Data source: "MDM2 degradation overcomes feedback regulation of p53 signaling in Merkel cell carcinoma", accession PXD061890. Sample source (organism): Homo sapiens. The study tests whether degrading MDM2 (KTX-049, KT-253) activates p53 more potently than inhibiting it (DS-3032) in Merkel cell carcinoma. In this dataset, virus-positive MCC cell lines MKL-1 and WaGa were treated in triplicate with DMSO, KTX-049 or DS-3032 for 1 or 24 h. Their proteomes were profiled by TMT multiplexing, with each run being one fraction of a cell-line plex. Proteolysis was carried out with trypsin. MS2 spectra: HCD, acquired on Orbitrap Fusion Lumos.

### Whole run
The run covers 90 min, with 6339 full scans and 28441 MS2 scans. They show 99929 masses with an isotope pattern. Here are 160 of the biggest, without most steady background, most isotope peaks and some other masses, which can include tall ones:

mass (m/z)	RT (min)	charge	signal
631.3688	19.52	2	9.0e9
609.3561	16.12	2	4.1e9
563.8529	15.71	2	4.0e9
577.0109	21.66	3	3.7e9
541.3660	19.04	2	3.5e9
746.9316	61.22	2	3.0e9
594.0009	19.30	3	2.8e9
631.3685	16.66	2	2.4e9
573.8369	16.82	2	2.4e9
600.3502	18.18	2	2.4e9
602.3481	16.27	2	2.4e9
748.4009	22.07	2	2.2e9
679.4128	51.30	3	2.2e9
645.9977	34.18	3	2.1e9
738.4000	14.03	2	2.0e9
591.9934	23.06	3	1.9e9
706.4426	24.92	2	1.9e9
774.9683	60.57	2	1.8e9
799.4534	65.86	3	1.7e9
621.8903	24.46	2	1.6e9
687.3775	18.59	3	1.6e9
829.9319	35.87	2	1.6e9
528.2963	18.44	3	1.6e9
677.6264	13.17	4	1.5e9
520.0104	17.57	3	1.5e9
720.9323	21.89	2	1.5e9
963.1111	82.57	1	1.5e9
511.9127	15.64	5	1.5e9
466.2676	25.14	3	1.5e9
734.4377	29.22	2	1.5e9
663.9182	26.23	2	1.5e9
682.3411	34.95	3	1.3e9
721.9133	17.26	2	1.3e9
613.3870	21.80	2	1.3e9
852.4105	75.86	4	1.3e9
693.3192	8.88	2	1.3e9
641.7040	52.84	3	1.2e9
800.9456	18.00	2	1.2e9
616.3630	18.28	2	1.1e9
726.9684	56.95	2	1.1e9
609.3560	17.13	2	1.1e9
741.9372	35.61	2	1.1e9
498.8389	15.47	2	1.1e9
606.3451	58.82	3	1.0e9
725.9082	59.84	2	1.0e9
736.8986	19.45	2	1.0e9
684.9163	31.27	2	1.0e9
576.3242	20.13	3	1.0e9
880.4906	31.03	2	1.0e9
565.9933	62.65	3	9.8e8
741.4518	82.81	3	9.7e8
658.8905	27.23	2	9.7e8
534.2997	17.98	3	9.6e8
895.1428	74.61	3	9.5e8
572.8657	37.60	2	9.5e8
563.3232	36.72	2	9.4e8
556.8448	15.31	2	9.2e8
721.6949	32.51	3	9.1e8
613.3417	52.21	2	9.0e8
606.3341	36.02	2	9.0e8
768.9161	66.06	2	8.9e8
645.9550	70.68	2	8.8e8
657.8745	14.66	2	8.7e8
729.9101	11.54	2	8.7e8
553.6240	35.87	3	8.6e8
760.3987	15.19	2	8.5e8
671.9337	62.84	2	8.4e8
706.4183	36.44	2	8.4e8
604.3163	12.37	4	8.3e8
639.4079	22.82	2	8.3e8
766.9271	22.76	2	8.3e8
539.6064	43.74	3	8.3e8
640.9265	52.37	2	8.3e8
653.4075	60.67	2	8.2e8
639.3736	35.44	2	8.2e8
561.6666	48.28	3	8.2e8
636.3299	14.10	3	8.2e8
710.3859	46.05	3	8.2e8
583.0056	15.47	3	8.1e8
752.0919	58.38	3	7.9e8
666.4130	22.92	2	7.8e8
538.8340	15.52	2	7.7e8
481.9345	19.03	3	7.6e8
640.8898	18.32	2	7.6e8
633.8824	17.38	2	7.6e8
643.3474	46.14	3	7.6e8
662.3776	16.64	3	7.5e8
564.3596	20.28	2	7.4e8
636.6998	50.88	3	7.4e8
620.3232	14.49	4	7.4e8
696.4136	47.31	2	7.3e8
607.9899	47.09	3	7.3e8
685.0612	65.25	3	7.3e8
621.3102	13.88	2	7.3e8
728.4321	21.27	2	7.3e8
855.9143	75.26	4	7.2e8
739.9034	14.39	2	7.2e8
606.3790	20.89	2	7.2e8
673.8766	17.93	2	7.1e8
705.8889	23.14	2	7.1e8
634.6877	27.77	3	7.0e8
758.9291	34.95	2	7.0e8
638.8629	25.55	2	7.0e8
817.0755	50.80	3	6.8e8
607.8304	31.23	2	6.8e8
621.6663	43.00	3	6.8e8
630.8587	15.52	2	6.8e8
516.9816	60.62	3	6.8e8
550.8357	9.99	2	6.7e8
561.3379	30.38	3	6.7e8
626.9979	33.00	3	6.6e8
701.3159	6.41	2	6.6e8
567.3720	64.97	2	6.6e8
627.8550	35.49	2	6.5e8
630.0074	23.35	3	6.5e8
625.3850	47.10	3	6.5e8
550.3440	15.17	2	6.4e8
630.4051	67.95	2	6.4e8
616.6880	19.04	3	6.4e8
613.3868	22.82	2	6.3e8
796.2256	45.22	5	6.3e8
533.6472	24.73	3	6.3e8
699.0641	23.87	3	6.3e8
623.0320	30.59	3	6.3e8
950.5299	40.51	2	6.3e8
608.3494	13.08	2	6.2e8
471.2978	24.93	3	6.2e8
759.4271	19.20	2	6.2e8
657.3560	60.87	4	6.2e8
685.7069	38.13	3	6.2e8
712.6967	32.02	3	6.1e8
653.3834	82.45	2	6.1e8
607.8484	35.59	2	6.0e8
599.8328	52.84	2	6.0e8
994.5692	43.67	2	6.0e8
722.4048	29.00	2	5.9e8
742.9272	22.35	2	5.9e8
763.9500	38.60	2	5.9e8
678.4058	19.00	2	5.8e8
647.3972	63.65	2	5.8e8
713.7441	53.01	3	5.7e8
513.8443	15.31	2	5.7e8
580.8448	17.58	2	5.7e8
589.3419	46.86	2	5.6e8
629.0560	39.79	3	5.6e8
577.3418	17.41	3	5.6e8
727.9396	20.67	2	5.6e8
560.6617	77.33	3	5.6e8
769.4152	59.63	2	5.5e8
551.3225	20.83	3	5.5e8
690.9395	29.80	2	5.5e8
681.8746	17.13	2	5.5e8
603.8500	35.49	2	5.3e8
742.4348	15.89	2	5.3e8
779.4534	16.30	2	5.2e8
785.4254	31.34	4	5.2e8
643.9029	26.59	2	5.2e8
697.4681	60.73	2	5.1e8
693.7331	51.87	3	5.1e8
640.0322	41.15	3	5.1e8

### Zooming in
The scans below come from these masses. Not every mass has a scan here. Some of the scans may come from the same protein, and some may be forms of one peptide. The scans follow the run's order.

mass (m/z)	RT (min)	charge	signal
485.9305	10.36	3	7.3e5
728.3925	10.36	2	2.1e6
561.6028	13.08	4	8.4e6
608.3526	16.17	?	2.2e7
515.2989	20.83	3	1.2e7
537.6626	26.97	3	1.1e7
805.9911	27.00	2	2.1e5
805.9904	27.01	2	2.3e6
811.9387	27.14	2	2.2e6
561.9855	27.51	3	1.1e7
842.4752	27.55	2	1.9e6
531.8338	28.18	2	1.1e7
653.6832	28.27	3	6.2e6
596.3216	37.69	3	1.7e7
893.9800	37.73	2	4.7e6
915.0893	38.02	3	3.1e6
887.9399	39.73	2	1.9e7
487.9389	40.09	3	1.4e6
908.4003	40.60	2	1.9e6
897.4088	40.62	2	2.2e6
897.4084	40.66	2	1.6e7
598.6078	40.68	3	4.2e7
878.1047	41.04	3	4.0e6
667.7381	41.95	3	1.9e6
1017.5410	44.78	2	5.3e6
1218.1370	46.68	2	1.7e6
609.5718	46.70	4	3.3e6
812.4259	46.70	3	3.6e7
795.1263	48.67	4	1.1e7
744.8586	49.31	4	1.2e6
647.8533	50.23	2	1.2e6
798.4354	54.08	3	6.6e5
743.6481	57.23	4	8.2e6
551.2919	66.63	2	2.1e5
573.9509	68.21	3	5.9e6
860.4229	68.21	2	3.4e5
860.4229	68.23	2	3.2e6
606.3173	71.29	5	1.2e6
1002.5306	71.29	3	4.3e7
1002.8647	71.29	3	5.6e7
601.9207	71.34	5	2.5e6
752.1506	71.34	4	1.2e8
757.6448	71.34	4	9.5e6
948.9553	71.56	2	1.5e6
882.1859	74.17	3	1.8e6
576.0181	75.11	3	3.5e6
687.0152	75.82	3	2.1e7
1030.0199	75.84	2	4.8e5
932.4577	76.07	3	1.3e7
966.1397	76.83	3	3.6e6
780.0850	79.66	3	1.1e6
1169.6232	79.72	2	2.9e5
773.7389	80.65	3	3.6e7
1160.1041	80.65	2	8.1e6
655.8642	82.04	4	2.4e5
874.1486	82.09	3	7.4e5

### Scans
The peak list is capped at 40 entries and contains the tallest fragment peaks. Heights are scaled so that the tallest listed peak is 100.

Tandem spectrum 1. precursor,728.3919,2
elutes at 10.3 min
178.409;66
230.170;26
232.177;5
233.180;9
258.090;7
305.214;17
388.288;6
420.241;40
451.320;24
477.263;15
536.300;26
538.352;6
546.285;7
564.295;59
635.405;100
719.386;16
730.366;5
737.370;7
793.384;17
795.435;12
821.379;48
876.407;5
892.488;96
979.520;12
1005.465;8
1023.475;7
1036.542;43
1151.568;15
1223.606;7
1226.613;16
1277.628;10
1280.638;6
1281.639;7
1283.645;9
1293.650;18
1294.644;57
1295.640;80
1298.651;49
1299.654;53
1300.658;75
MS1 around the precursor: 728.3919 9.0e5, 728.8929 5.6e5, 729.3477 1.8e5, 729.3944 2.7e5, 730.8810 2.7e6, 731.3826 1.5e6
Best candidate: (+304.21)-DGSPC(+57.02)PSK(+304.21)
Assignment confidence: 99%
Matched peaks: {"y1": 451.32, "y2": 538.35, "y3": 635.41, "y4": 795.44, "y5": 892.49, "y6": 979.52, "y7": 1036.54, "b1": 420.24, "b2": 477.26, "b3": 564.30, "b5": 821.38, "b7": 1005.47, "b3-H2O": 546.29, "a3": 536.30, "a5": 793.38, "precursor-H2O^2": 719.39, "internal PC(+57.02)": 258.09, "whole tag": 305.21}

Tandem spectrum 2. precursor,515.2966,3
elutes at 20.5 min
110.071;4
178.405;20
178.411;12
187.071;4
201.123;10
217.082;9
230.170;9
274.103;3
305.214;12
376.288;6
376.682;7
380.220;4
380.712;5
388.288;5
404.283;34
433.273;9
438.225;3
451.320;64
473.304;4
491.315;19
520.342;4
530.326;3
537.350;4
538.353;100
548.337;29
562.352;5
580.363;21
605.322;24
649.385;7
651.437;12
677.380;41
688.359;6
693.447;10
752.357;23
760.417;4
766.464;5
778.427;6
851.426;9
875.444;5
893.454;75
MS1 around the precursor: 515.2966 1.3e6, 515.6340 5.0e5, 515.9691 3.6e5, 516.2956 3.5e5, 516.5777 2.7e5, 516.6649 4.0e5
Best candidate: (+304.21)-VSGETDLSK(+304.21)
Assignment confidence: 90%
Matched peaks: {"y1": 451.32, "y2": 538.35, "y3": 651.44, "y4": 766.46, "b1": 404.28, "b2": 491.32, "b3": 548.34, "b4": 677.38, "b5": 778.43, "b6": 893.45, "b2-H2O": 473.30, "b3-H2O": 530.33, "b5-H2O": 760.42, "b6-H2O": 875.44, "a1": 376.29, "a3": 520.34, "a4": 649.39, "internal GE": 187.07, "internal LS": 201.12, "internal TD": 217.08, "internal SGE": 274.10, "whole tag": 305.21}

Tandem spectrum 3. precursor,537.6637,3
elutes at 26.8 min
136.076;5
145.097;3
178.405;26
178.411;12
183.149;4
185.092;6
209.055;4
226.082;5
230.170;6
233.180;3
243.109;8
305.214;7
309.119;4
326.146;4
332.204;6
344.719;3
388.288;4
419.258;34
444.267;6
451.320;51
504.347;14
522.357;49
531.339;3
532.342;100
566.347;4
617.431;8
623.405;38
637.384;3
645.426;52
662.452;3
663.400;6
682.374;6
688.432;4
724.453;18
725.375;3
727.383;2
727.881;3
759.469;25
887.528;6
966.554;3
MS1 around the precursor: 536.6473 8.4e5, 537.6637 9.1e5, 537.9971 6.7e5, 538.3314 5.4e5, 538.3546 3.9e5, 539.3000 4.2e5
Best candidate: (+304.21)-NLINQTTAK(+304.21)
Assignment confidence: 99%
Matched peaks: {"y1": 451.32, "y2": 522.36, "y3": 623.41, "y4": 724.45, "y6": 966.55, "b1": 419.26, "b2": 532.34, "b3": 645.43, "b4": 759.47, "b5": 887.53, "a2": 504.35, "a3": 617.43, "internal NQ": 243.11, "whole tag": 305.21}

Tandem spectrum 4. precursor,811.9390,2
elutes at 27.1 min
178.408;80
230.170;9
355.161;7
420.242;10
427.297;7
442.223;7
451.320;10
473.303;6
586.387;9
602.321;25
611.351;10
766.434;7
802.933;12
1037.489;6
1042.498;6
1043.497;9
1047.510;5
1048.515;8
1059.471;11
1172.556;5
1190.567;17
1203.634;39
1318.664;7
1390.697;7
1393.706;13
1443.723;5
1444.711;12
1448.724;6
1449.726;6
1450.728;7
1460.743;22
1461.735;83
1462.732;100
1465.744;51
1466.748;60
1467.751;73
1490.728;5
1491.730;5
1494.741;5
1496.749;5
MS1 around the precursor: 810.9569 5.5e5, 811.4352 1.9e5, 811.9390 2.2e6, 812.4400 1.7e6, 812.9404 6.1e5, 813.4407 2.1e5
Best candidate: not identified

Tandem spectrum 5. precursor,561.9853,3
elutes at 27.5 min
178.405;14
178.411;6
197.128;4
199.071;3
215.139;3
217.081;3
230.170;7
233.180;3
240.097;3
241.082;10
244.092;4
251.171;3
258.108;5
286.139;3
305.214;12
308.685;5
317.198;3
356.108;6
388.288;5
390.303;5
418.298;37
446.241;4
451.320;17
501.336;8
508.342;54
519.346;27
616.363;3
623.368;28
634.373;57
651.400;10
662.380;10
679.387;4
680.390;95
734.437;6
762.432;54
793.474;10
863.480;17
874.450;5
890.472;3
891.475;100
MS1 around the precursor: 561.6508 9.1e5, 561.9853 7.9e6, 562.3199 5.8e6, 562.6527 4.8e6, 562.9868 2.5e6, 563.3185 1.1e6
Best candidate: (+304.21)-LTDQEIGDGK(+304.21)
Assignment confidence: 99%
Matched peaks: {"y1": 451.32, "y2": 508.34, "y3": 623.37, "y4": 680.39, "y5": 793.47, "b1": 418.30, "b2": 519.35, "b3": 634.37, "b4": 762.43, "b5": 891.48, "y4-H2O": 662.38, "b2-H2O": 501.34, "b3-H2O": 616.36, "b5-NH3": 874.45, "a1": 390.30, "a4": 734.44, "a5": 863.48, "internal TD-H2O": 199.07, "internal TD": 217.08, "internal QE-H2O": 240.10, "internal DQ": 244.09, "internal QE": 258.11, "internal IGD": 286.14, "whole tag": 305.21}

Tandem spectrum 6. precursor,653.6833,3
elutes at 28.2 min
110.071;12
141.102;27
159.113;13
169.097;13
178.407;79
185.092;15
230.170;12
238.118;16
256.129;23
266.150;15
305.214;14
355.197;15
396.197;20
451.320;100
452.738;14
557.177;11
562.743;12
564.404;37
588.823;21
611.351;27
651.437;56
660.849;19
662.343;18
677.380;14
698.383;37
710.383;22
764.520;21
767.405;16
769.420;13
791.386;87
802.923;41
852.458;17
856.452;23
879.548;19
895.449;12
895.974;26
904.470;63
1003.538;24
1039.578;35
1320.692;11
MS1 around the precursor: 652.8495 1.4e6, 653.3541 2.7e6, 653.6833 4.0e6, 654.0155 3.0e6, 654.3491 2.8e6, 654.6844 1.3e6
Best candidate: APSVANVGSHC(+57.02)DLSLK(+304.21)
Assignment confidence: 99%
Matched peaks: {"y1": 451.32, "y2": 564.40, "y3": 651.44, "y4": 764.52, "y5": 879.55, "y6": 1039.58, "y7^2": 588.82, "y9": 1320.69, "y9^2": 660.85, "y10^2": 710.38, "y11^2": 767.41, "y12^2": 802.92, "y13^2": 852.46, "y14^2": 895.97, "b2": 169.10, "b3": 256.13, "b4": 355.20, "b3-H2O": 238.12, "a2": 141.10, "internal PS": 185.09, "immonium H": 110.07, "whole tag": 305.21}

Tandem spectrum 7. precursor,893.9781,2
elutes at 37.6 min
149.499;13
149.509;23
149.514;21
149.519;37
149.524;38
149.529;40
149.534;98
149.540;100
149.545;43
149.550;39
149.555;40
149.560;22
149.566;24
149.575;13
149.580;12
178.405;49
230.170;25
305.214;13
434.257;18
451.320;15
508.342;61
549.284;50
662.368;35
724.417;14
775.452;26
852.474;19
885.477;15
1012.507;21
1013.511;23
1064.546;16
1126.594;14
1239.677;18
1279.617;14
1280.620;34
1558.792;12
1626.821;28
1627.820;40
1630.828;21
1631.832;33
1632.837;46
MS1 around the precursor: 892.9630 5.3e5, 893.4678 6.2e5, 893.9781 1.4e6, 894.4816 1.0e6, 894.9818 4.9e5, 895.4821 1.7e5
Best candidate: (+304.21)-EDLLC(+57.02)GATDGK(+304.21)
Assignment confidence: 99%
Matched peaks: {"y1": 451.32, "y2": 508.34, "y4": 724.42, "y6": 852.47, "y7": 1012.51, "b1": 434.26, "b2": 549.28, "b3": 662.37, "b4": 775.45, "b9": 1279.62, "whole tag": 305.21, "y7 13C": 1013.51}

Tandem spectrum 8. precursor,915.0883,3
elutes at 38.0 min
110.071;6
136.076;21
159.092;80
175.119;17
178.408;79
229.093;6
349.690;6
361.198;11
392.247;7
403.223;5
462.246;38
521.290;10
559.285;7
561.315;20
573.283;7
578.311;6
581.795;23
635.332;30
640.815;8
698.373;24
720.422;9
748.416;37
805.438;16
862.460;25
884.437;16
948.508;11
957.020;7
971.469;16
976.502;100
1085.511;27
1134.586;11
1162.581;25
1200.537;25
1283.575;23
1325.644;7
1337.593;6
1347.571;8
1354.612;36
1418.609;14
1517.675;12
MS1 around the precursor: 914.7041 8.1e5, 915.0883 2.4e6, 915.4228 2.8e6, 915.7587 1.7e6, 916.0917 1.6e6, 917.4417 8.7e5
Best candidate: (+304.21)-SEGGLGGNWYAM(+15.99)DNSGEHVTWR
Assignment confidence: 99%
Matched peaks: {"y1": 175.12, "y2": 361.20, "y3": 462.25, "y4": 561.32, "y5": 698.37, "y5^2": 349.69, "y7": 884.44, "y8": 971.47, "y9": 1085.51, "y10": 1200.54, "y11": 1347.57, "y12": 1418.61, "b1": 392.25, "b2": 521.29, "b3": 578.31, "b4": 635.33, "b5": 748.42, "b6": 805.44, "b7": 862.46, "b8": 976.50, "b9": 1162.58, "b10": 1325.64, "y11-CH4SO": 1283.58, "y12-CH4SO": 1354.61, "y13-CH4SO": 1517.68, "a5": 720.42, "a8": 948.51, "a9": 1134.59, "internal GGN": 229.09, "immonium H": 110.07, "immonium Y": 136.08, "immonium W": 159.09}

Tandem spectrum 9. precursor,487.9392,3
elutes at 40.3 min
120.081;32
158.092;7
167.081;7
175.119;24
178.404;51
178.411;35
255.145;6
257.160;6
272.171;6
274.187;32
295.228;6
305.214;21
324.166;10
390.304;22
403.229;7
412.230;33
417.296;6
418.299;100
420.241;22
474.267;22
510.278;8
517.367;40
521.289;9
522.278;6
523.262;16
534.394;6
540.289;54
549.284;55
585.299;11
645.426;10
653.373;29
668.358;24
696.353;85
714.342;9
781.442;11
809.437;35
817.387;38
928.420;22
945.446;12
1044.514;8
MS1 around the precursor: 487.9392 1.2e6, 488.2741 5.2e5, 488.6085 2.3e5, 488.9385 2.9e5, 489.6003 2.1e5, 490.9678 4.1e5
Best candidate: (+304.21)-IVQMT(-18.01)EAEVR
Assignment confidence: 55%
Also possible: (+304.21)-IVQMTE(-18.01)AEVR, probability 35%
Matched peaks under the best match: {"y1": 175.12, "y2": 274.19, "y3": 403.23, "y4": 474.27, "y7": 817.39, "y8": 945.45, "y9": 1044.51, "b1": 418.30, "b2": 517.37, "b3": 645.43, "y1-NH3": 158.09, "y2-NH3": 257.16, "y5-H2O": 585.30, "y8-NH3": 928.42, "a1": 390.30, "whole tag": 305.21}

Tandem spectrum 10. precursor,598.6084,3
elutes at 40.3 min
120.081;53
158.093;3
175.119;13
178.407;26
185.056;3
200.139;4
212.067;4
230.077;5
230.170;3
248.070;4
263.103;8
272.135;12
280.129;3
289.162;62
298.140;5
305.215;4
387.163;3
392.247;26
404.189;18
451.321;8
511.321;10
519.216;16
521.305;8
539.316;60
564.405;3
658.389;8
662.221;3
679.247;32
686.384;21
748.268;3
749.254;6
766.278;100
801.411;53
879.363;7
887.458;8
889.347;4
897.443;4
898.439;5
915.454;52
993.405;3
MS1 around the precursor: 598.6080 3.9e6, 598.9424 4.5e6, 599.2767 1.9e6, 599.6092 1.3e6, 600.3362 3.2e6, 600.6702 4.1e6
Best candidate: (+304.21)-SFFDNISC(+57.02)DDNR
Assignment confidence: 99%
Matched peaks: {"y1": 175.12, "y2": 289.16, "y3": 404.19, "y4": 519.22, "y5": 679.25, "y6": 766.28, "y7": 879.36, "y8": 993.41, "b1": 392.25, "b2": 539.32, "b3": 686.38, "b4": 801.41, "b5": 915.45, "y1-NH3": 158.09, "y2-NH3": 272.14, "y3-NH3": 387.16, "y5-NH3": 662.22, "y6-H2O": 748.27, "y6-NH3": 749.25, "b2-H2O": 521.31, "b5-H2O": 897.44, "a2": 511.32, "a3": 658.39, "a5": 887.46, "internal DN": 230.08, "internal SC(+57.02)": 248.07, "internal FD": 263.10, "immonium F": 120.08, "whole tag": 305.22}

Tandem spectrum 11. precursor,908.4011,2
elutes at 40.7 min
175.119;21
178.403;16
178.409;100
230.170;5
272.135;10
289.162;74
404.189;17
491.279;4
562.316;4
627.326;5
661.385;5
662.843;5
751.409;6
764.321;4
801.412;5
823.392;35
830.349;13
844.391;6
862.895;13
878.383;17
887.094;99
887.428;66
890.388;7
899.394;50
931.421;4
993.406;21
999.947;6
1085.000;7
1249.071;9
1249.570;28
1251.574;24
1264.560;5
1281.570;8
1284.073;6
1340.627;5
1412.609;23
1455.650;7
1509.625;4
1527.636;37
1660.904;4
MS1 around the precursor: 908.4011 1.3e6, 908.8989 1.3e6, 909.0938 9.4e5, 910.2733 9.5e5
Best candidate: (+304.21)-SFFDNISC(+57.02)DDNR and a sodium ion in place of a proton (+21.982 Da), position not fixed by the fragments
Assignment confidence: 40%
Matched peaks: {"y1": 175.12, "y2": 289.16, "y3": 404.19, "y8": 993.41, "b4": 823.39, "b9": 1412.61, "b10": 1527.64, "y2-NH3": 272.14, "b10-H2O": 1509.63, "precursor-H2O^2": 899.39}

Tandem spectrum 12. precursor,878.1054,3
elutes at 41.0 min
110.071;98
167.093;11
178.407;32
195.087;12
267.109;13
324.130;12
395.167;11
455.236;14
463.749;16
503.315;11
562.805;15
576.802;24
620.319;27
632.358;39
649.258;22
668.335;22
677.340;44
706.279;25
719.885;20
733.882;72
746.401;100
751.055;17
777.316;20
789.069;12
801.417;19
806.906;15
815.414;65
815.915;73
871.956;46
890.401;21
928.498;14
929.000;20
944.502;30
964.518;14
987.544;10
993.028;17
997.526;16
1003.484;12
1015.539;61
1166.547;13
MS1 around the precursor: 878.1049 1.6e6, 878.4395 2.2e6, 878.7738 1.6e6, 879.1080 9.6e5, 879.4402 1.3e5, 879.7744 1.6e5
Best candidate: (+304.21)-PTENPTAHSNLYILAGHENSY
Assignment confidence: 99%
Matched peaks: {"y5": 649.26, "y6": 706.28, "y7": 777.32, "y8": 890.40, "y9": 1003.48, "y10": 1166.55, "b2": 503.32, "b3": 632.36, "b4": 746.40, "b6": 944.50, "b7": 1015.54, "b8^2": 576.80, "b9^2": 620.32, "b10^2": 677.34, "b11^2": 733.88, "b12^2": 815.41, "b13^2": 871.96, "b14^2": 928.50, "b7-H2O": 997.53, "b10-H2O^2": 668.34, "b12-NH3^2": 806.91, "a7": 987.54, "internal GH-CO": 167.09, "internal GH": 195.09, "internal HE": 267.11, "internal GHE": 324.13, "internal AGHE": 395.17, "immonium H": 110.07, "b12^2 13C": 815.92, "b14^2 13C": 929.00}

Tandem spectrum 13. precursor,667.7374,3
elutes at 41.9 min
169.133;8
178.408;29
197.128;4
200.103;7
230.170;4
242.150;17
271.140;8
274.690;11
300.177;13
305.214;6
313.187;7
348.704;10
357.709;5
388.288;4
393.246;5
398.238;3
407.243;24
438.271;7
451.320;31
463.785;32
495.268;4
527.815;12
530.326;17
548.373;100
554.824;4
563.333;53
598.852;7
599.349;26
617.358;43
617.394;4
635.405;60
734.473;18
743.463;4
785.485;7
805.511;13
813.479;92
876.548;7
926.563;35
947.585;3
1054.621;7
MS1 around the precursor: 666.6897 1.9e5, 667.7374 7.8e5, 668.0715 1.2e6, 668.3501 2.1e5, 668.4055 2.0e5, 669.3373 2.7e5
Best candidate: (+304.21)-PQSPVIQAAAVSPK(+304.21)
Assignment confidence: 99%
Matched peaks: {"y1": 451.32, "y2": 548.37, "y2^2": 274.69, "y3": 635.41, "y4": 734.47, "y5": 805.51, "y6": 876.55, "y7": 947.59, "b2": 530.33, "b3": 617.36, "b5": 813.48, "b6": 926.56, "b7": 1054.62, "y3-H2O": 617.39, "b3-H2O": 599.35, "a5": 785.49, "internal PV-CO": 169.13, "internal PV": 197.13, "internal QA": 200.10, "internal IQ": 242.15, "internal QAA": 271.14, "internal IQA": 313.19, "internal PVIQ": 438.27, "whole tag": 305.21}

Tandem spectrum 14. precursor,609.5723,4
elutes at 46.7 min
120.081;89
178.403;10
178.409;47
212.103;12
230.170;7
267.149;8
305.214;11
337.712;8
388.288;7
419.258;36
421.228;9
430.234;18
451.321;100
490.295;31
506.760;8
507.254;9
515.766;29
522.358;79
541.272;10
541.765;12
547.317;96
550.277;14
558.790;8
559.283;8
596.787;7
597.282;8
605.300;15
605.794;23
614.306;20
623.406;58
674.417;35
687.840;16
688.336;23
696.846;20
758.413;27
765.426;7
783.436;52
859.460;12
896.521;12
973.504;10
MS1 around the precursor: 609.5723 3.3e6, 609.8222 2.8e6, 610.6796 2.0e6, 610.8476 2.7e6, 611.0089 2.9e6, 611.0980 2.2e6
Best candidate: (+304.21)-NAGPNTNGSQFFIC(+57.02)TAK(+304.21)
Assignment confidence: 99%
Matched peaks: {"y1": 451.32, "y2": 522.36, "y3": 623.41, "y4": 783.44, "y5": 896.52, "b1": 419.26, "b2": 490.30, "b3": 547.32, "b5": 758.41, "b6": 859.46, "b7": 973.50, "y4-H2O": 765.43, "internal PN": 212.10, "immonium F": 120.08, "whole tag": 305.21}

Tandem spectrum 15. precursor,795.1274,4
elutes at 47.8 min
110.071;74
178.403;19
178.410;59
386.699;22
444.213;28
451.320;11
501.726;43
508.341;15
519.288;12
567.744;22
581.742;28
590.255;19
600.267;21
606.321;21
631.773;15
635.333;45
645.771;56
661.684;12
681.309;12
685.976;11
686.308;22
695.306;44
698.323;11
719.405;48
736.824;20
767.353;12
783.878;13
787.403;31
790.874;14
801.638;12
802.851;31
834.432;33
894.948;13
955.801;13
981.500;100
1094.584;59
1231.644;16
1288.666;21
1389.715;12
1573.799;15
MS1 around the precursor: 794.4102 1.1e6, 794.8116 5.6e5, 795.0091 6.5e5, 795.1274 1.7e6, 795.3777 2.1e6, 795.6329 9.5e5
Best candidate: (+304.21)-SNEHDDC(+57.02)QVTNPSTGHLFDLSSLSGR
Assignment confidence: 99%
Matched peaks: {"y5": 519.29, "y6": 606.32, "y7": 719.41, "y8": 834.43, "y9": 981.50, "y10": 1094.58, "y11": 1231.64, "y12": 1288.67, "y13": 1389.72, "y15": 1573.80, "y15^2": 787.40, "y17^2": 894.95, "b3": 635.33, "b4^2": 386.70, "b5^2": 444.21, "b6^2": 501.73, "b7^2": 581.74, "b8^2": 645.77, "b9^2": 695.31, "b11^2": 802.85, "b10-H2O^2": 736.82, "precursor-NH3^4": 790.87, "immonium H": 110.07}

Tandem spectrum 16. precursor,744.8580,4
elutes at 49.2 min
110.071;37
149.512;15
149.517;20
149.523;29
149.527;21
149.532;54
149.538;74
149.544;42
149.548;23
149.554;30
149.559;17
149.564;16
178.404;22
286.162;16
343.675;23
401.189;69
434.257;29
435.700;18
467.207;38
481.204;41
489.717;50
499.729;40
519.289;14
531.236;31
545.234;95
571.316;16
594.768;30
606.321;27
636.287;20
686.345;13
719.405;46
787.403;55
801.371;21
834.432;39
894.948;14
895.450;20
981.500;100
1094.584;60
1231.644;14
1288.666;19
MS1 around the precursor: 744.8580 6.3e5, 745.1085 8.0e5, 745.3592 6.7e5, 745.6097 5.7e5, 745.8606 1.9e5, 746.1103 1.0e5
Compared with scan 15, this peptide measures about 201.08 Da lighter. Shared peaks include that scan's y7, y8, y9, y10, y11, y12, y15^2 and y17^2. Moved by the same mass, divided by the ion's charge: scan 15's b3 to 434.26 (b1 here), b4^2 to 286.16 (b2^2 here), b5^2 to 343.68 (b3^2 here), b6^2 to 401.19 (b4^2 here), b7^2 to 481.20 (b5^2 here).
Best candidate: (+304.21)-EHDDC(+57.02)QVTNPSTGHLFDLSSLSGR
Assignment confidence: 99%
Matched peaks: {"y5": 519.29, "y6": 606.32, "y7": 719.41, "y8": 834.43, "y9": 981.50, "y10": 1094.58, "y11": 1231.64, "y12": 1288.67, "y15^2": 787.40, "y17^2": 894.95, "b1": 434.26, "b2": 571.32, "b2^2": 286.16, "b3": 686.35, "b3^2": 343.68, "b4": 801.37, "b4^2": 401.19, "b5^2": 481.20, "b6^2": 545.23, "b7^2": 594.77, "b8-H2O^2": 636.29, "immonium H": 110.07, "y17^2 13C": 895.45}

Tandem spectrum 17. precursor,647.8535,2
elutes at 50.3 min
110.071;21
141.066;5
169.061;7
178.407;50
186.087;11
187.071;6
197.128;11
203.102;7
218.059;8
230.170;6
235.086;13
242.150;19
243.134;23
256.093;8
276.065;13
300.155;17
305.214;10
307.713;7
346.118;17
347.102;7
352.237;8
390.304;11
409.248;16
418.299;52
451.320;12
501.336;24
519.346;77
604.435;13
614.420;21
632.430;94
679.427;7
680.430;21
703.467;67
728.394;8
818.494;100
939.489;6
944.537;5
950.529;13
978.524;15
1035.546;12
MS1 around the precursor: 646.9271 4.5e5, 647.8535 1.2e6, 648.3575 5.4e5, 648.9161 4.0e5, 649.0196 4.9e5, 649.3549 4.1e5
Best candidate: (+304.21)-ITIADC(+57.02)GQL
Assignment confidence: 99%
Matched peaks: {"b1": 418.30, "b2": 519.35, "b3": 632.43, "b4": 703.47, "b5": 818.49, "b6": 978.52, "b7": 1035.55, "y2-H2O": 242.15, "y2-NH3": 243.13, "y3-NH3": 300.16, "b2-H2O": 501.34, "b3-H2O": 614.42, "a1": 390.30, "a3": 604.44, "a6": 950.53, "internal GQ": 186.09, "internal AD": 187.07, "internal C(+57.02)G": 218.06, "internal DC(+57.02)": 276.07, "internal C(+57.02)GQ": 346.12, "internal ADC(+57.02)": 347.10, "whole tag": 305.21}

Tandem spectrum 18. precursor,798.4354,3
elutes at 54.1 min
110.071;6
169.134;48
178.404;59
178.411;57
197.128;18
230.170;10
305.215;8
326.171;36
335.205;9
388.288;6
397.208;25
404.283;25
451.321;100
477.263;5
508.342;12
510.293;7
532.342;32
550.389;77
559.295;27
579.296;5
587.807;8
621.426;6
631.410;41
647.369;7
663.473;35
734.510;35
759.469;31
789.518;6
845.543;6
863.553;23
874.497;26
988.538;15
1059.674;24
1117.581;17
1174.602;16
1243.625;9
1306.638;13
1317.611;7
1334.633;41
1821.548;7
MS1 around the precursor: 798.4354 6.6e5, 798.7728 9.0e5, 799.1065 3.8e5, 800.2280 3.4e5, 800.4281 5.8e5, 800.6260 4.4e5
Best candidate: (+304.21)-VQVQDNEGC(+57.02)PVEALVK(+304.21)
Assignment confidence: 99%
Matched peaks: {"y1": 451.32, "y2": 550.39, "y3": 663.47, "y4": 734.51, "y5": 863.55, "y7": 1059.67, "b1": 404.28, "b2": 532.34, "b3": 631.41, "b4": 759.47, "b5": 874.50, "b6": 988.54, "b7": 1117.58, "b8": 1174.60, "b9": 1334.63, "y5-H2O": 845.54, "b9-NH3": 1317.61, "a9": 1306.64, "internal PV-CO": 169.13, "internal PV": 197.13, "internal PVE": 326.17, "internal PVEA": 397.21, "internal PVEAL": 510.29, "whole tag": 305.22}

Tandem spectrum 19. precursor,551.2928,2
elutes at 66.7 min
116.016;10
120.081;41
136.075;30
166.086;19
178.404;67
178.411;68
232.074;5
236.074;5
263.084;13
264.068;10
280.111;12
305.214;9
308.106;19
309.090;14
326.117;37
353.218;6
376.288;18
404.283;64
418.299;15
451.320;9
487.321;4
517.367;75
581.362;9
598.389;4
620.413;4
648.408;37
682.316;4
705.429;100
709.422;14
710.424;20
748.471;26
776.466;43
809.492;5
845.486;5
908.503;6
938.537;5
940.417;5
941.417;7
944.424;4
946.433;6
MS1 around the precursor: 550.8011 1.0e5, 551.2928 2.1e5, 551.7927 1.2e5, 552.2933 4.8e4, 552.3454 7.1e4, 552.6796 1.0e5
Best candidate: (+304.21)-VLMGAC(+57.02)F
Assignment confidence: 99%
Matched peaks: {"y1": 166.09, "y2": 326.12, "b1": 404.28, "b2": 517.37, "b3": 648.41, "b4": 705.43, "b5": 776.47, "y2-H2O": 308.11, "a1": 376.29, "a3": 620.41, "a5": 748.47, "internal AC(+57.02)": 232.07, "immonium F": 120.08, "whole tag": 305.21}

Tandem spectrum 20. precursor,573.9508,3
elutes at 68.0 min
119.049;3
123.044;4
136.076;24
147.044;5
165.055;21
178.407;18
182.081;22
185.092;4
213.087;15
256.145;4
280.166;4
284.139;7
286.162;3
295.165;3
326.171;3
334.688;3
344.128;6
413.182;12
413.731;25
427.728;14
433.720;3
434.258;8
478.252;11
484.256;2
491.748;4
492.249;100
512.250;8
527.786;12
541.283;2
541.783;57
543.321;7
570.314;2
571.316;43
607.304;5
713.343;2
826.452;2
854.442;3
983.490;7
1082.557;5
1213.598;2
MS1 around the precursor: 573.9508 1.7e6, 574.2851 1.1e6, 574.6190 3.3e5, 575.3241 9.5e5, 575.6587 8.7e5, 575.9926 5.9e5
Best candidate: (+304.21)-EHPWEVMPDLY
Assignment confidence: 99%
Matched peaks: {"y1": 182.08, "y2": 295.17, "b1": 434.26, "b2": 571.32, "b2^2": 286.16, "b3^2": 334.69, "b4": 854.44, "b4^2": 427.73, "b5": 983.49, "b5^2": 492.25, "b6": 1082.56, "b6^2": 541.78, "b7": 1213.60, "b7^2": 607.30, "b9^2": 713.34, "a2": 543.32, "a4": 826.45, "internal PD-CO": 185.09, "internal PD": 213.09, "internal PW-CO": 256.15, "internal PW": 284.14, "internal PDL": 326.17, "internal MPD": 344.13, "internal PWE": 413.18, "internal PWEV": 512.25, "immonium Y": 136.08}

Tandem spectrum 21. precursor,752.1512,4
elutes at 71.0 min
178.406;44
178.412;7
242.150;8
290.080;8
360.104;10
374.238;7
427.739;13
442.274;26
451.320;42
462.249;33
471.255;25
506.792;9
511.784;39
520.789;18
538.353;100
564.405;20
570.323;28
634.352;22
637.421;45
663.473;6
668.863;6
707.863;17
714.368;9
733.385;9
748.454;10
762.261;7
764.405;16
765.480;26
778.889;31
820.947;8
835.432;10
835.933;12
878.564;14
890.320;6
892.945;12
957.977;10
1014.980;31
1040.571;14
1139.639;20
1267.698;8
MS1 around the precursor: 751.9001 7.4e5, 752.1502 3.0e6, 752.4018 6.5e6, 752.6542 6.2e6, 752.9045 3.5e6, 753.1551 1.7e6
Best candidate: (+304.21)-HPSVESVVQC(+57.02)EIDEDVIQVSK(+304.21)
Assignment confidence: 99%
Matched peaks: {"y1": 451.32, "y2": 538.35, "y3": 637.42, "y4": 765.48, "y5": 878.56, "y9^2": 668.86, "b1": 442.27, "b5^2": 427.74, "b6^2": 471.26, "b7": 1040.57, "b7^2": 520.79, "b8": 1139.64, "b8^2": 570.32, "b9": 1267.70, "b9^2": 634.35, "b10^2": 714.37, "b11^2": 778.89, "b12^2": 835.43, "b13^2": 892.95, "b15^2": 1014.98, "y4-NH3": 748.45, "y4-H2O^2": 374.24, "b6-H2O^2": 462.25, "b7-H2O^2": 511.78, "internal IQ": 242.15, "internal C(+57.02)E": 290.08, "internal DED": 360.10, "b12^2 13C": 835.93}

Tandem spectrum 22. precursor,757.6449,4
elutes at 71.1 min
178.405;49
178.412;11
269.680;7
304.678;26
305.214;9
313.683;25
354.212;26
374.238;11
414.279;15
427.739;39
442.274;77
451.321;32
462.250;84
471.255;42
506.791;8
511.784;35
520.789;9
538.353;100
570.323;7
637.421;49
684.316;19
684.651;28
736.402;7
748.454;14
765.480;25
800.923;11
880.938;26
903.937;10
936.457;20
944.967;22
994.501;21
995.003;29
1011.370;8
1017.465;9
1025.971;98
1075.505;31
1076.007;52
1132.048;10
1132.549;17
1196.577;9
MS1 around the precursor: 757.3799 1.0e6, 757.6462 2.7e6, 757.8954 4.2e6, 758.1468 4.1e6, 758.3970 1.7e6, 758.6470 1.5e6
Against scan 21, the neutral mass is about 21.97 Da heavier. Shared peaks include that scan's b5^2, b6^2, b7^2, b8^2, y1, y2, y3 and y4. Moved by the same mass, divided by the ion's charge: scan 21's b13^2 to 903.94, b15^2 to 1025.97.
Best candidate: (+304.21)-HPSVESVVQC(+57.02)EIDEDVIQVSK(+304.21) plus a sodium ion in place of a proton (+21.982 Da), site not determined
Assignment confidence: 90%
Matched peaks: {"y1": 451.32, "y2": 538.35, "y2^2": 269.68, "y3": 637.42, "y4": 765.48, "y11^2": 800.92, "y12^2": 880.94, "y13^2": 944.97, "y14^2": 994.50, "b1": 442.27, "b3^2": 313.68, "b5^2": 427.74, "b6^2": 471.26, "b7^2": 520.79, "b8^2": 570.32, "b13^2": 903.94, "b15^2": 1025.97, "b16^2": 1075.51, "b17^2": 1132.05, "y4-NH3": 748.45, "y4-H2O^2": 374.24, "y13-NH3^2": 936.46, "b3-H2O^2": 304.68, "b4-H2O^2": 354.21, "b6-H2O^2": 462.25, "b7-H2O^2": 511.78, "b15-NH3^2": 1017.47, "a1": 414.28, "whole tag": 305.21, "y14^2 13C": 995.00, "b16^2 13C": 1076.01, "b17^2 13C": 1132.55}

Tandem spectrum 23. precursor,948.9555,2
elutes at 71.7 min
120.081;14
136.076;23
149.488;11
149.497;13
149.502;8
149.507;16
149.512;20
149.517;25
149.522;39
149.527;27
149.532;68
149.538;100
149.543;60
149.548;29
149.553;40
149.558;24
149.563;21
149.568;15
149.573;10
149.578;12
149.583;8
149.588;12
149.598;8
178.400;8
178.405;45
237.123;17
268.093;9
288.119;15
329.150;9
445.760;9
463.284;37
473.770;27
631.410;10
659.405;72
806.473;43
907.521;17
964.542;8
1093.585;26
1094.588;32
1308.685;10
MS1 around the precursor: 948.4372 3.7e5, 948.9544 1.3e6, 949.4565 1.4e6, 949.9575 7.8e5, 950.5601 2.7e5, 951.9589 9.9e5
Best candidate: (+304.21)-GTPVFTGEVDC(+57.02)TYF
Assignment confidence: 99%
Matched peaks: {"y2": 329.15, "b2": 463.28, "b4": 659.41, "b5": 806.47, "b6": 907.52, "b7": 964.54, "b8": 1093.59, "a4": 631.41, "internal TGE": 288.12, "immonium F": 120.08, "immonium Y": 136.08, "b8 13C": 1094.59}

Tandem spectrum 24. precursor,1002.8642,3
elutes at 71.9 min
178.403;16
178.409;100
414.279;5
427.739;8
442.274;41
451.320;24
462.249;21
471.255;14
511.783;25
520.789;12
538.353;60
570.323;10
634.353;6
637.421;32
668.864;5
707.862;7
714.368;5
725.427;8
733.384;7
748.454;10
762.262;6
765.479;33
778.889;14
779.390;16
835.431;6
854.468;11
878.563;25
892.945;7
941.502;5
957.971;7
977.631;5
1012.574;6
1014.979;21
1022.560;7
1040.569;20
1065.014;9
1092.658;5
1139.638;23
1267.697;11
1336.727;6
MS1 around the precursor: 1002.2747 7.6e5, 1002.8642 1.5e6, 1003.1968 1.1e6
Best candidate: (+304.21)-HPSVESVVQC(+57.02)EIDEDVIQVSK(+304.21) isolated at M+1
Assignment confidence: 99%
Matched peaks: {"y1": 451.32, "y2": 538.35, "y3": 637.42, "y4": 765.48, "y5": 878.56, "y6": 977.63, "y7": 1092.66, "y9": 1336.73, "y9^2": 668.86, "b1": 442.27, "b4": 725.43, "b5": 854.47, "b5^2": 427.74, "b6": 941.50, "b6^2": 471.26, "b7": 1040.57, "b7^2": 520.79, "b8": 1139.64, "b8^2": 570.32, "b9": 1267.70, "b9^2": 634.35, "b10^2": 714.37, "b11^2": 778.89, "b12^2": 835.43, "b13^2": 892.95, "b15^2": 1014.98, "y4-NH3": 748.45, "b6-H2O^2": 462.25, "b7-H2O": 1022.56, "b7-H2O^2": 511.78, "a1": 414.28, "a7": 1012.57, "b11^2 13C": 779.39}

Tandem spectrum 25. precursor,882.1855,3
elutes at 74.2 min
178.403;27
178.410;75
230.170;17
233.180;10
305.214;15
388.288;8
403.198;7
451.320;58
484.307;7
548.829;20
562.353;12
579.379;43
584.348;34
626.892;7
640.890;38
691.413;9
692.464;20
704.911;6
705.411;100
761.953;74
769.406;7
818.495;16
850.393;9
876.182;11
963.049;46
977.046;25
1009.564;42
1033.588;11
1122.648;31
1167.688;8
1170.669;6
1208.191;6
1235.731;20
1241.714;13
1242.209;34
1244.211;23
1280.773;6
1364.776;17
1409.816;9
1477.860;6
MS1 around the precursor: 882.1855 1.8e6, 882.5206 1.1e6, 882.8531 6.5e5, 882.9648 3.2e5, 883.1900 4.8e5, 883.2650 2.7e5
Best candidate: (+304.21)-TK(+304.21)EEALELIN(-17.03)GYIQK(+304.21)
Assignment confidence: 70%
Matched peaks: {"y1": 451.32, "y2": 579.38, "y3": 692.46, "y6": 1009.56, "y7": 1122.65, "y8": 1235.73, "y9": 1364.78, "y10": 1477.86, "b3^2": 484.31, "b4^2": 548.83, "b5": 1167.69, "b5^2": 584.35, "b6": 1280.77, "b6^2": 640.89, "b7": 1409.82, "b7^2": 705.41, "b8^2": 761.95, "b9^2": 818.50, "b12^2": 977.05, "b13^2": 1033.59, "y2-NH3": 562.35, "precursor-H2O^3": 876.18, "whole tag": 305.21}

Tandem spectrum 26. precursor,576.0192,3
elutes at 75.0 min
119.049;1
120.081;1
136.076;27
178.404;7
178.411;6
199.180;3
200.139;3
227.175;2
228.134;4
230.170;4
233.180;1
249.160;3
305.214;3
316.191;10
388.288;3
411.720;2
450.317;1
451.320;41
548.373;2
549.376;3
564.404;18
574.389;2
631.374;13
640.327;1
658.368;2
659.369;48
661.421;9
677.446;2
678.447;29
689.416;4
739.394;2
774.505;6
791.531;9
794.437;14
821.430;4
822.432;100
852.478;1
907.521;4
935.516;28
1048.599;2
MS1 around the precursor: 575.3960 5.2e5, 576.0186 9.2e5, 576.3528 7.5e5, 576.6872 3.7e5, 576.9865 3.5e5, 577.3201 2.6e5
Best candidate: (+304.21)-S(-18.01)DGIYIINLK(+304.21)
Assignment confidence: 45%
Also possible: (+304.21)-SD(-18.01)GIYIINLK(+304.21), probability 40%
Matched peaks under the best match: {"y1": 451.32, "y2": 564.40, "y3": 678.45, "y4": 791.53, "b4": 659.37, "b5": 822.43, "b6": 935.52, "b7": 1048.60, "y3-NH3": 661.42, "y4-NH3": 774.51, "a4": 631.37, "a5": 794.44, "a6": 907.52, "internal II-CO": 199.18, "internal IN-CO": 200.14, "internal II": 227.18, "internal IN": 228.13, "immonium Y": 136.08, "whole tag": 305.21}

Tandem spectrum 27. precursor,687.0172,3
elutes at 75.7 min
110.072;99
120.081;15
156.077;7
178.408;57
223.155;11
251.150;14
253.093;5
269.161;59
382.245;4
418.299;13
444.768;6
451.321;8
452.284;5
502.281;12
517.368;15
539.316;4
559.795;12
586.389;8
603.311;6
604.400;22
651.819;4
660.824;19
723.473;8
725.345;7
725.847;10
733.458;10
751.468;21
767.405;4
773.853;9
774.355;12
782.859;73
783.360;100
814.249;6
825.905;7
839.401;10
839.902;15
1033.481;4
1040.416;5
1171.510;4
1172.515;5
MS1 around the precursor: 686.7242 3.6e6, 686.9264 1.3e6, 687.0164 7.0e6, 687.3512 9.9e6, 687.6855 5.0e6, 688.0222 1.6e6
Best candidate: (+304.21)-LVSFHDDSDEDLLHI
Assignment confidence: 99%
Matched peaks: {"y2": 269.16, "y3": 382.25, "y10": 1171.51, "b1": 418.30, "b2": 517.37, "b3": 604.40, "b4": 751.47, "b5^2": 444.77, "b6^2": 502.28, "b7^2": 559.80, "b8^2": 603.31, "b9^2": 660.82, "b10^2": 725.35, "b11^2": 782.86, "b12^2": 839.40, "y2-H2O": 251.15, "b3-H2O": 586.39, "b4-H2O": 733.46, "b9-H2O^2": 651.82, "b11-H2O^2": 773.85, "a4": 723.47, "internal HD": 253.09, "immonium H": 110.07, "immonium F": 120.08, "b10^2 13C": 725.85, "b11-H2O^2 13C": 774.36, "b11^2 13C": 783.36, "b12^2 13C": 839.90, "y10 13C": 1172.52}

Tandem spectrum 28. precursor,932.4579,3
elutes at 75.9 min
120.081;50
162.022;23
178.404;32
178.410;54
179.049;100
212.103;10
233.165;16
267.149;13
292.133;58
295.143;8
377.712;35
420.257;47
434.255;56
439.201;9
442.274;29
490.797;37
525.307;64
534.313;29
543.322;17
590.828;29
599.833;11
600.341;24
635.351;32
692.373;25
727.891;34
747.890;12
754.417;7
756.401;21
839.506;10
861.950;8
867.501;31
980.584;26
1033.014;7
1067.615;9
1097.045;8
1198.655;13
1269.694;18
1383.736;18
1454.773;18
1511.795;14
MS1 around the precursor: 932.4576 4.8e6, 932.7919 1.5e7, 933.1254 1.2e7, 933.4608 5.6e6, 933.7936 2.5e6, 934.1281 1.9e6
Best candidate: (+304.21)-HTGPGILSMANAGPNTNGSQFFIC(+57.02)
Assignment confidence: 99%
Matched peaks: {"y1": 179.05, "y2": 292.13, "y3": 439.20, "b1": 442.27, "b2": 543.32, "b3": 600.34, "b5": 754.42, "b5^2": 377.71, "b6": 867.50, "b6^2": 434.26, "b7": 980.58, "b7^2": 490.80, "b8": 1067.62, "b8^2": 534.31, "b9": 1198.66, "b9^2": 599.83, "b10": 1269.69, "b10^2": 635.35, "b11": 1383.74, "b11^2": 692.37, "b12": 1454.77, "b12^2": 727.89, "b13": 1511.80, "b13^2": 756.40, "b15^2": 861.95, "b2-H2O": 525.31, "b9-H2O^2": 590.83, "b13-NH3^2": 747.89, "b19-NH3^2": 1033.01, "b20-NH3^2": 1097.05, "a6": 839.51, "internal PN": 212.10, "internal FF-CO": 267.15, "internal FF": 295.14, "immonium F": 120.08}

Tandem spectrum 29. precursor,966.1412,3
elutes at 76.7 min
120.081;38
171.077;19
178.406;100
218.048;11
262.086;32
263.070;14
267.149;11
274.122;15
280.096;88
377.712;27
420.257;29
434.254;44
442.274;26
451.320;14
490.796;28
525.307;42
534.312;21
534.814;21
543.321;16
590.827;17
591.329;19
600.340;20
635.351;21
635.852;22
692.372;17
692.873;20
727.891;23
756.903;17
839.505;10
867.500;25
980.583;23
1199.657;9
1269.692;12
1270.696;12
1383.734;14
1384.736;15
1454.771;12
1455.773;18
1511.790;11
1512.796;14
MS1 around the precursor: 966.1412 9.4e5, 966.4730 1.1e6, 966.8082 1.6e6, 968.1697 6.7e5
Against scan 28, the neutral mass is about 101.05 Da heavier. Recurring here: that scan's b8^2, b10, b10^2, b11, b11^2, b12, b12^2 and b13. Shifted by that mass: that scan's y1 to 280.10 (y2 here).
Best candidate: (+304.21)-HTGPGILSMANAGPNTNGSQFFIC(+57.02)T
Assignment confidence: 99%
Matched peaks: {"y2": 280.10, "b1": 442.27, "b2": 543.32, "b3": 600.34, "b5^2": 377.71, "b6": 867.50, "b6^2": 434.25, "b7": 980.58, "b7^2": 490.80, "b8^2": 534.31, "b10": 1269.69, "b10^2": 635.35, "b11": 1383.73, "b11^2": 692.37, "b12": 1454.77, "b12^2": 727.89, "b13": 1511.79, "y2-H2O": 262.09, "b2-H2O": 525.31, "b9-H2O^2": 590.83, "a6": 839.51, "internal IC(+57.02)": 274.12, "immonium F": 120.08, "b8^2 13C": 534.81, "b9-H2O^2 13C": 591.33, "b10^2 13C": 635.85, "b11^2 13C": 692.87, "b10 13C": 1270.70, "b11 13C": 1384.74, "b12 13C": 1455.77, "b13 13C": 1512.80}

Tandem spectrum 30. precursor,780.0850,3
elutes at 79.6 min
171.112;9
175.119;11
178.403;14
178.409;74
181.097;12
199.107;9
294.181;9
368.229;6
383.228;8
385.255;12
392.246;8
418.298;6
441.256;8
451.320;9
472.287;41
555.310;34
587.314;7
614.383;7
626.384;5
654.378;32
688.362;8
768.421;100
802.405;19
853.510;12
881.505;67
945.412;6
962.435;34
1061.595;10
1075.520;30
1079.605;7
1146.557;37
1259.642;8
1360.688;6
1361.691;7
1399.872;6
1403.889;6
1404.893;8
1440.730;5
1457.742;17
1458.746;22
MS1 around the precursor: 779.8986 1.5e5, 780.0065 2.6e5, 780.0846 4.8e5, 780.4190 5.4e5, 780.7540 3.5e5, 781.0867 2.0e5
Best candidate: (+304.21)-SYVNLPTIALC(+57.02)NTDSPLR
Assignment confidence: 99%
Matched peaks: {"y1": 175.12, "y3": 385.26, "y4": 472.29, "y5": 587.31, "y6": 688.36, "y7": 802.41, "y8": 962.44, "y9": 1075.52, "y10": 1146.56, "y11": 1259.64, "y12": 1360.69, "y13": 1457.74, "b1": 392.25, "b2": 555.31, "b3": 654.38, "b4": 768.42, "b5": 881.51, "b7": 1079.61, "y3-NH3": 368.23, "y8-NH3": 945.41, "b7-H2O": 1061.60, "a3": 626.38, "a5": 853.51, "internal PT-CO": 171.11, "internal PT-H2O": 181.10, "internal PT": 199.11, "internal PTIA": 383.23, "y12 13C": 1361.69, "y13 13C": 1458.75}

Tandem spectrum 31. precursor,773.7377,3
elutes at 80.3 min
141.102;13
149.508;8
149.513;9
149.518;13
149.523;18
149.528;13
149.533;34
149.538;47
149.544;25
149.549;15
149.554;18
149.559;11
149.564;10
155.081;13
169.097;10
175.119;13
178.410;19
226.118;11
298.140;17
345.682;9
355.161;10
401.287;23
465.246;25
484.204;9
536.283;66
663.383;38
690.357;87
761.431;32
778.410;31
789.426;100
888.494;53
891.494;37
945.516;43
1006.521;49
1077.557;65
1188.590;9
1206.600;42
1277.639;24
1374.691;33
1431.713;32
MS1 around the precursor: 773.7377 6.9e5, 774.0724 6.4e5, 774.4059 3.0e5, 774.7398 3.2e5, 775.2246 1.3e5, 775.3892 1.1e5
Best candidate: (+304.21)-C(+57.02)APGVVGPAEADIDFDIIR
Assignment confidence: 99%
Matched peaks: {"y1": 175.12, "y3": 401.29, "y5": 663.38, "y6": 778.41, "y7": 891.49, "y8": 1006.52, "y9": 1077.56, "y10": 1206.60, "y11": 1277.64, "y12": 1374.69, "y13": 1431.71, "b1": 465.25, "b2": 536.28, "b4": 690.36, "b5": 789.43, "b6": 888.49, "b7": 945.52, "y10-H2O": 1188.59, "a5": 761.43, "internal AP-CO": 141.10, "internal PG": 155.08, "internal AP": 169.10, "internal APG": 226.12, "internal PAE": 298.14, "internal GPAE": 355.16, "internal PAEAD": 484.20}

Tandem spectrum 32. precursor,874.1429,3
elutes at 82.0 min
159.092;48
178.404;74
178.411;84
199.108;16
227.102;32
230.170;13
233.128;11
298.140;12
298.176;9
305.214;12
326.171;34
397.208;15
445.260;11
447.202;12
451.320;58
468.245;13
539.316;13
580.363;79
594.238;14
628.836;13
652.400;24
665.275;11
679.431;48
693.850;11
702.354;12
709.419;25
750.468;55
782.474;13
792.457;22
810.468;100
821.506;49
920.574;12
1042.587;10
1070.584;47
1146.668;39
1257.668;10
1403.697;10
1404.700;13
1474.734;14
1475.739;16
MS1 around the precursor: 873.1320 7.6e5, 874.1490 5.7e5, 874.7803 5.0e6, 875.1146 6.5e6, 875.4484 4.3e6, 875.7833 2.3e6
Best candidate: (+304.21)-SFIGTPYWM(+15.99)APEVAAVEK(+304.21)
Assignment confidence: 90%
Matched peaks: {"y1": 451.32, "y2": 580.36, "y3": 679.43, "y4": 750.47, "y5": 821.51, "y6": 920.57, "y8": 1146.67, "b2": 539.32, "b3": 652.40, "b4": 709.42, "b5": 810.47, "b7": 1070.58, "b9": 1403.70, "b10": 1474.73, "b5-H2O": 792.46, "a5": 782.47, "a7": 1042.59, "internal TP": 199.11, "internal PE": 227.10, "internal APE": 298.14, "internal PEV": 326.17, "internal APEV": 397.21, "internal PYW": 447.20, "internal PEVAA": 468.25, "internal PYWM(+15.99)": 594.24, "internal PYWM(+15.99)A": 665.28, "immonium W": 159.09, "whole tag": 305.21, "b9 13C": 1404.70, "b10 13C": 1475.74}

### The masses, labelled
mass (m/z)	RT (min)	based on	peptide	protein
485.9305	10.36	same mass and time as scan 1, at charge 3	(+304.21)-DGSPC(+57.02)PSK(+304.21)	IGF2R
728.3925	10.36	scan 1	(+304.21)-DGSPC(+57.02)PSK(+304.21)	IGF2R
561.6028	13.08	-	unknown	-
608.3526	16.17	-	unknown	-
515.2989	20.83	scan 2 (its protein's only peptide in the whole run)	(+304.21)-VSGETDLSK(+304.21)	IMPA2 (rests on one peptide)
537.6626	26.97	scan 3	(+304.21)-NLINQTTAK(+304.21)	ARFGEF2 (or a close relative)
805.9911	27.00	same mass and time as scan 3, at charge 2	(+304.21)-NLINQTTAK(+304.21)	ARFGEF2 (or a close relative)
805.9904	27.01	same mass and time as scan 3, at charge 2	(+304.21)-NLINQTTAK(+304.21)	ARFGEF2 (or a close relative)
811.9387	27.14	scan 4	unknown	-
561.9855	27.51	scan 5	(+304.21)-LTDQEIGDGK(+304.21)	ARFGEF2
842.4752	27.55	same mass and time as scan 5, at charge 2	(+304.21)-LTDQEIGDGK(+304.21)	ARFGEF2
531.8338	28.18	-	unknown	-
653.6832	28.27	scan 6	APSVANVGSHC(+57.02)DLSLK(+304.21)	FLNA
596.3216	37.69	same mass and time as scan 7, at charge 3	(+304.21)-EDLLC(+57.02)GATDGK(+304.21)	IGF2R
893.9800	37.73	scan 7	(+304.21)-EDLLC(+57.02)GATDGK(+304.21)	IGF2R
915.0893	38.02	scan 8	(+304.21)-SEGGLGGNWYAM(+15.99)DNSGEHVTWR	IGF2R
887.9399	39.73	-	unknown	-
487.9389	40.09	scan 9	(+304.21)-IVQMT(-18.01)EAEVR (site uncertain)	PPP1CB
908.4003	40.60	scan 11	(+304.21)-SFFDNISC(+57.02)DDNR and a sodium ion in place of a proton (+21.982 Da), position not fixed by the fragments (only a guess)	LSM14A, if the peptide is right
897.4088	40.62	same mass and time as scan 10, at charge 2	(+304.21)-SFFDNISC(+57.02)DDNR	LSM14A
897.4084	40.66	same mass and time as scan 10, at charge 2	(+304.21)-SFFDNISC(+57.02)DDNR	LSM14A
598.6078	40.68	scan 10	(+304.21)-SFFDNISC(+57.02)DDNR	LSM14A
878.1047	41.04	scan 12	(+304.21)-PTENPTAHSNLYILAGHENSY	MAP4K5
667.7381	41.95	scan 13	(+304.21)-PQSPVIQAAAVSPK(+304.21)	ARFGEF2
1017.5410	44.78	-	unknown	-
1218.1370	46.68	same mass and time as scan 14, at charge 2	(+304.21)-NAGPNTNGSQFFIC(+57.02)TAK(+304.21)	PPIA (or a close relative)
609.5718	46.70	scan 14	(+304.21)-NAGPNTNGSQFFIC(+57.02)TAK(+304.21)	PPIA (or a close relative)
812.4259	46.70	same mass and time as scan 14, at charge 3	(+304.21)-NAGPNTNGSQFFIC(+57.02)TAK(+304.21)	PPIA (or a close relative)
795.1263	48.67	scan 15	(+304.21)-SNEHDDC(+57.02)QVTNPSTGHLFDLSSLSGR	IGF2R
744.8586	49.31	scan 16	(+304.21)-EHDDC(+57.02)QVTNPSTGHLFDLSSLSGR	IGF2R
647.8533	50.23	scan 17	(+304.21)-ITIADC(+57.02)GQL	PPIA
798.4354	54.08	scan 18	(+304.21)-VQVQDNEGC(+57.02)PVEALVK(+304.21)	FLNA
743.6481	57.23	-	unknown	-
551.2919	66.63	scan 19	(+304.21)-VLMGAC(+57.02)F	MAP4K5
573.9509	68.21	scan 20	(+304.21)-EHPWEVMPDLY	RPSA (or a close relative)
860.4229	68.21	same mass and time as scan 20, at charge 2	(+304.21)-EHPWEVMPDLY	RPSA (or a close relative)
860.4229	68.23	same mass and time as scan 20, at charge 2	(+304.21)-EHPWEVMPDLY	RPSA (or a close relative)
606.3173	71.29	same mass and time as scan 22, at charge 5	(+304.21)-HPSVESVVQC(+57.02)EIDEDVIQVSK(+304.21), carrying a sodium ion in place of a proton (+21.982 Da) at an undetermined site	SRM
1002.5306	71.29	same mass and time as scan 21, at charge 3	(+304.21)-HPSVESVVQC(+57.02)EIDEDVIQVSK(+304.21)	SRM
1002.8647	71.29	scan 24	(+304.21)-HPSVESVVQC(+57.02)EIDEDVIQVSK(+304.21) isolated at M+1	SRM
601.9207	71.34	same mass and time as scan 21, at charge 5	(+304.21)-HPSVESVVQC(+57.02)EIDEDVIQVSK(+304.21)	SRM
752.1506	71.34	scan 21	(+304.21)-HPSVESVVQC(+57.02)EIDEDVIQVSK(+304.21)	SRM
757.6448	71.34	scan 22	(+304.21)-HPSVESVVQC(+57.02)EIDEDVIQVSK(+304.21) plus a sodium ion in place of a proton (+21.982 Da), site not determined	SRM
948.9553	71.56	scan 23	(+304.21)-GTPVFTGEVDC(+57.02)TYF	IGF2R
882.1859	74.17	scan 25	(+304.21)-TK(+304.21)EEALELIN(-17.03)GYIQK(+304.21) (uncertain)	PIN1, if the peptide is right
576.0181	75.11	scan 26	(+304.21)-S(-18.01)DGIYIINLK(+304.21) (site uncertain)	RPSA (or a close relative)
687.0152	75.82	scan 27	(+304.21)-LVSFHDDSDEDLLHI	IGF2R
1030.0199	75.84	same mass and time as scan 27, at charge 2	(+304.21)-LVSFHDDSDEDLLHI	IGF2R
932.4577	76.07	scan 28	(+304.21)-HTGPGILSMANAGPNTNGSQFFIC(+57.02)	PPIA
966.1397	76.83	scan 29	(+304.21)-HTGPGILSMANAGPNTNGSQFFIC(+57.02)T	PPIA
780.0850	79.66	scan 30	(+304.21)-SYVNLPTIALC(+57.02)NTDSPLR	RPSA (or a close relative)
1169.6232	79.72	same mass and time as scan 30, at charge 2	(+304.21)-SYVNLPTIALC(+57.02)NTDSPLR	RPSA (or a close relative)
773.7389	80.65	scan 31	(+304.21)-C(+57.02)APGVVGPAEADIDFDIIR	FLNA
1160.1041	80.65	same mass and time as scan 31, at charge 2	(+304.21)-C(+57.02)APGVVGPAEADIDFDIIR	FLNA
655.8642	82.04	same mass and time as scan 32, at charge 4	(+304.21)-SFIGTPYWM(+15.99)APEVAAVEK(+304.21)	MAP4K5
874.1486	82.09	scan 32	(+304.21)-SFIGTPYWM(+15.99)APEVAAVEK(+304.21)	MAP4K5

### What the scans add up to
- Scans 1, 7, 8, 15, 16, 23 and 27: 7 peptides of Cation-independent mannose-6-phosphate receptor (IGF2R, P11717). These scans cover residues 444-457, 471-481, 786-807, 1510-1535, 1594-1601 and 2477-2491 of its 2491 residues.
- Scans 3, 5 and 13: 3 peptides of Brefeldin A-inhibited guanine nucleotide-exchange protein 2 (ARFGEF2, Q9Y6D5). These scans cover residues 175-183, 216-229 and 596-605 of its 1785 residues. 1 of the peptides could also come from a close relative.
- Scans 6, 18 and 31: 3 peptides of Filamin-A (FLNA, P21333). These scans cover residues 709-724, 810-828 and 2150-2165 of its 2647 residues.
- Scans 12, 19 and 32: 3 peptides of Mitogen-activated protein kinase kinase kinase kinase 5 (MAP4K5, Q9Y4K4). These scans cover residues 174-191, 492-498 and 826-846 of its 846 residues.
- Scans 14, 17, 28 and 29: 4 peptides of Peptidyl-prolyl cis-trans isomerase A (PPIA, P62937). These scans cover residues 92-118 and 156-164 of its 165 residues. 1 of the peptides could also come from a close relative.
- Scans 20, 26 and 30: 3 peptides of Small ribosomal subunit protein uS2 (RPSA, P08865). These scans cover residues 43-52, 138-155 and 192-202 of its 295 residues. Each could also come from a close relative.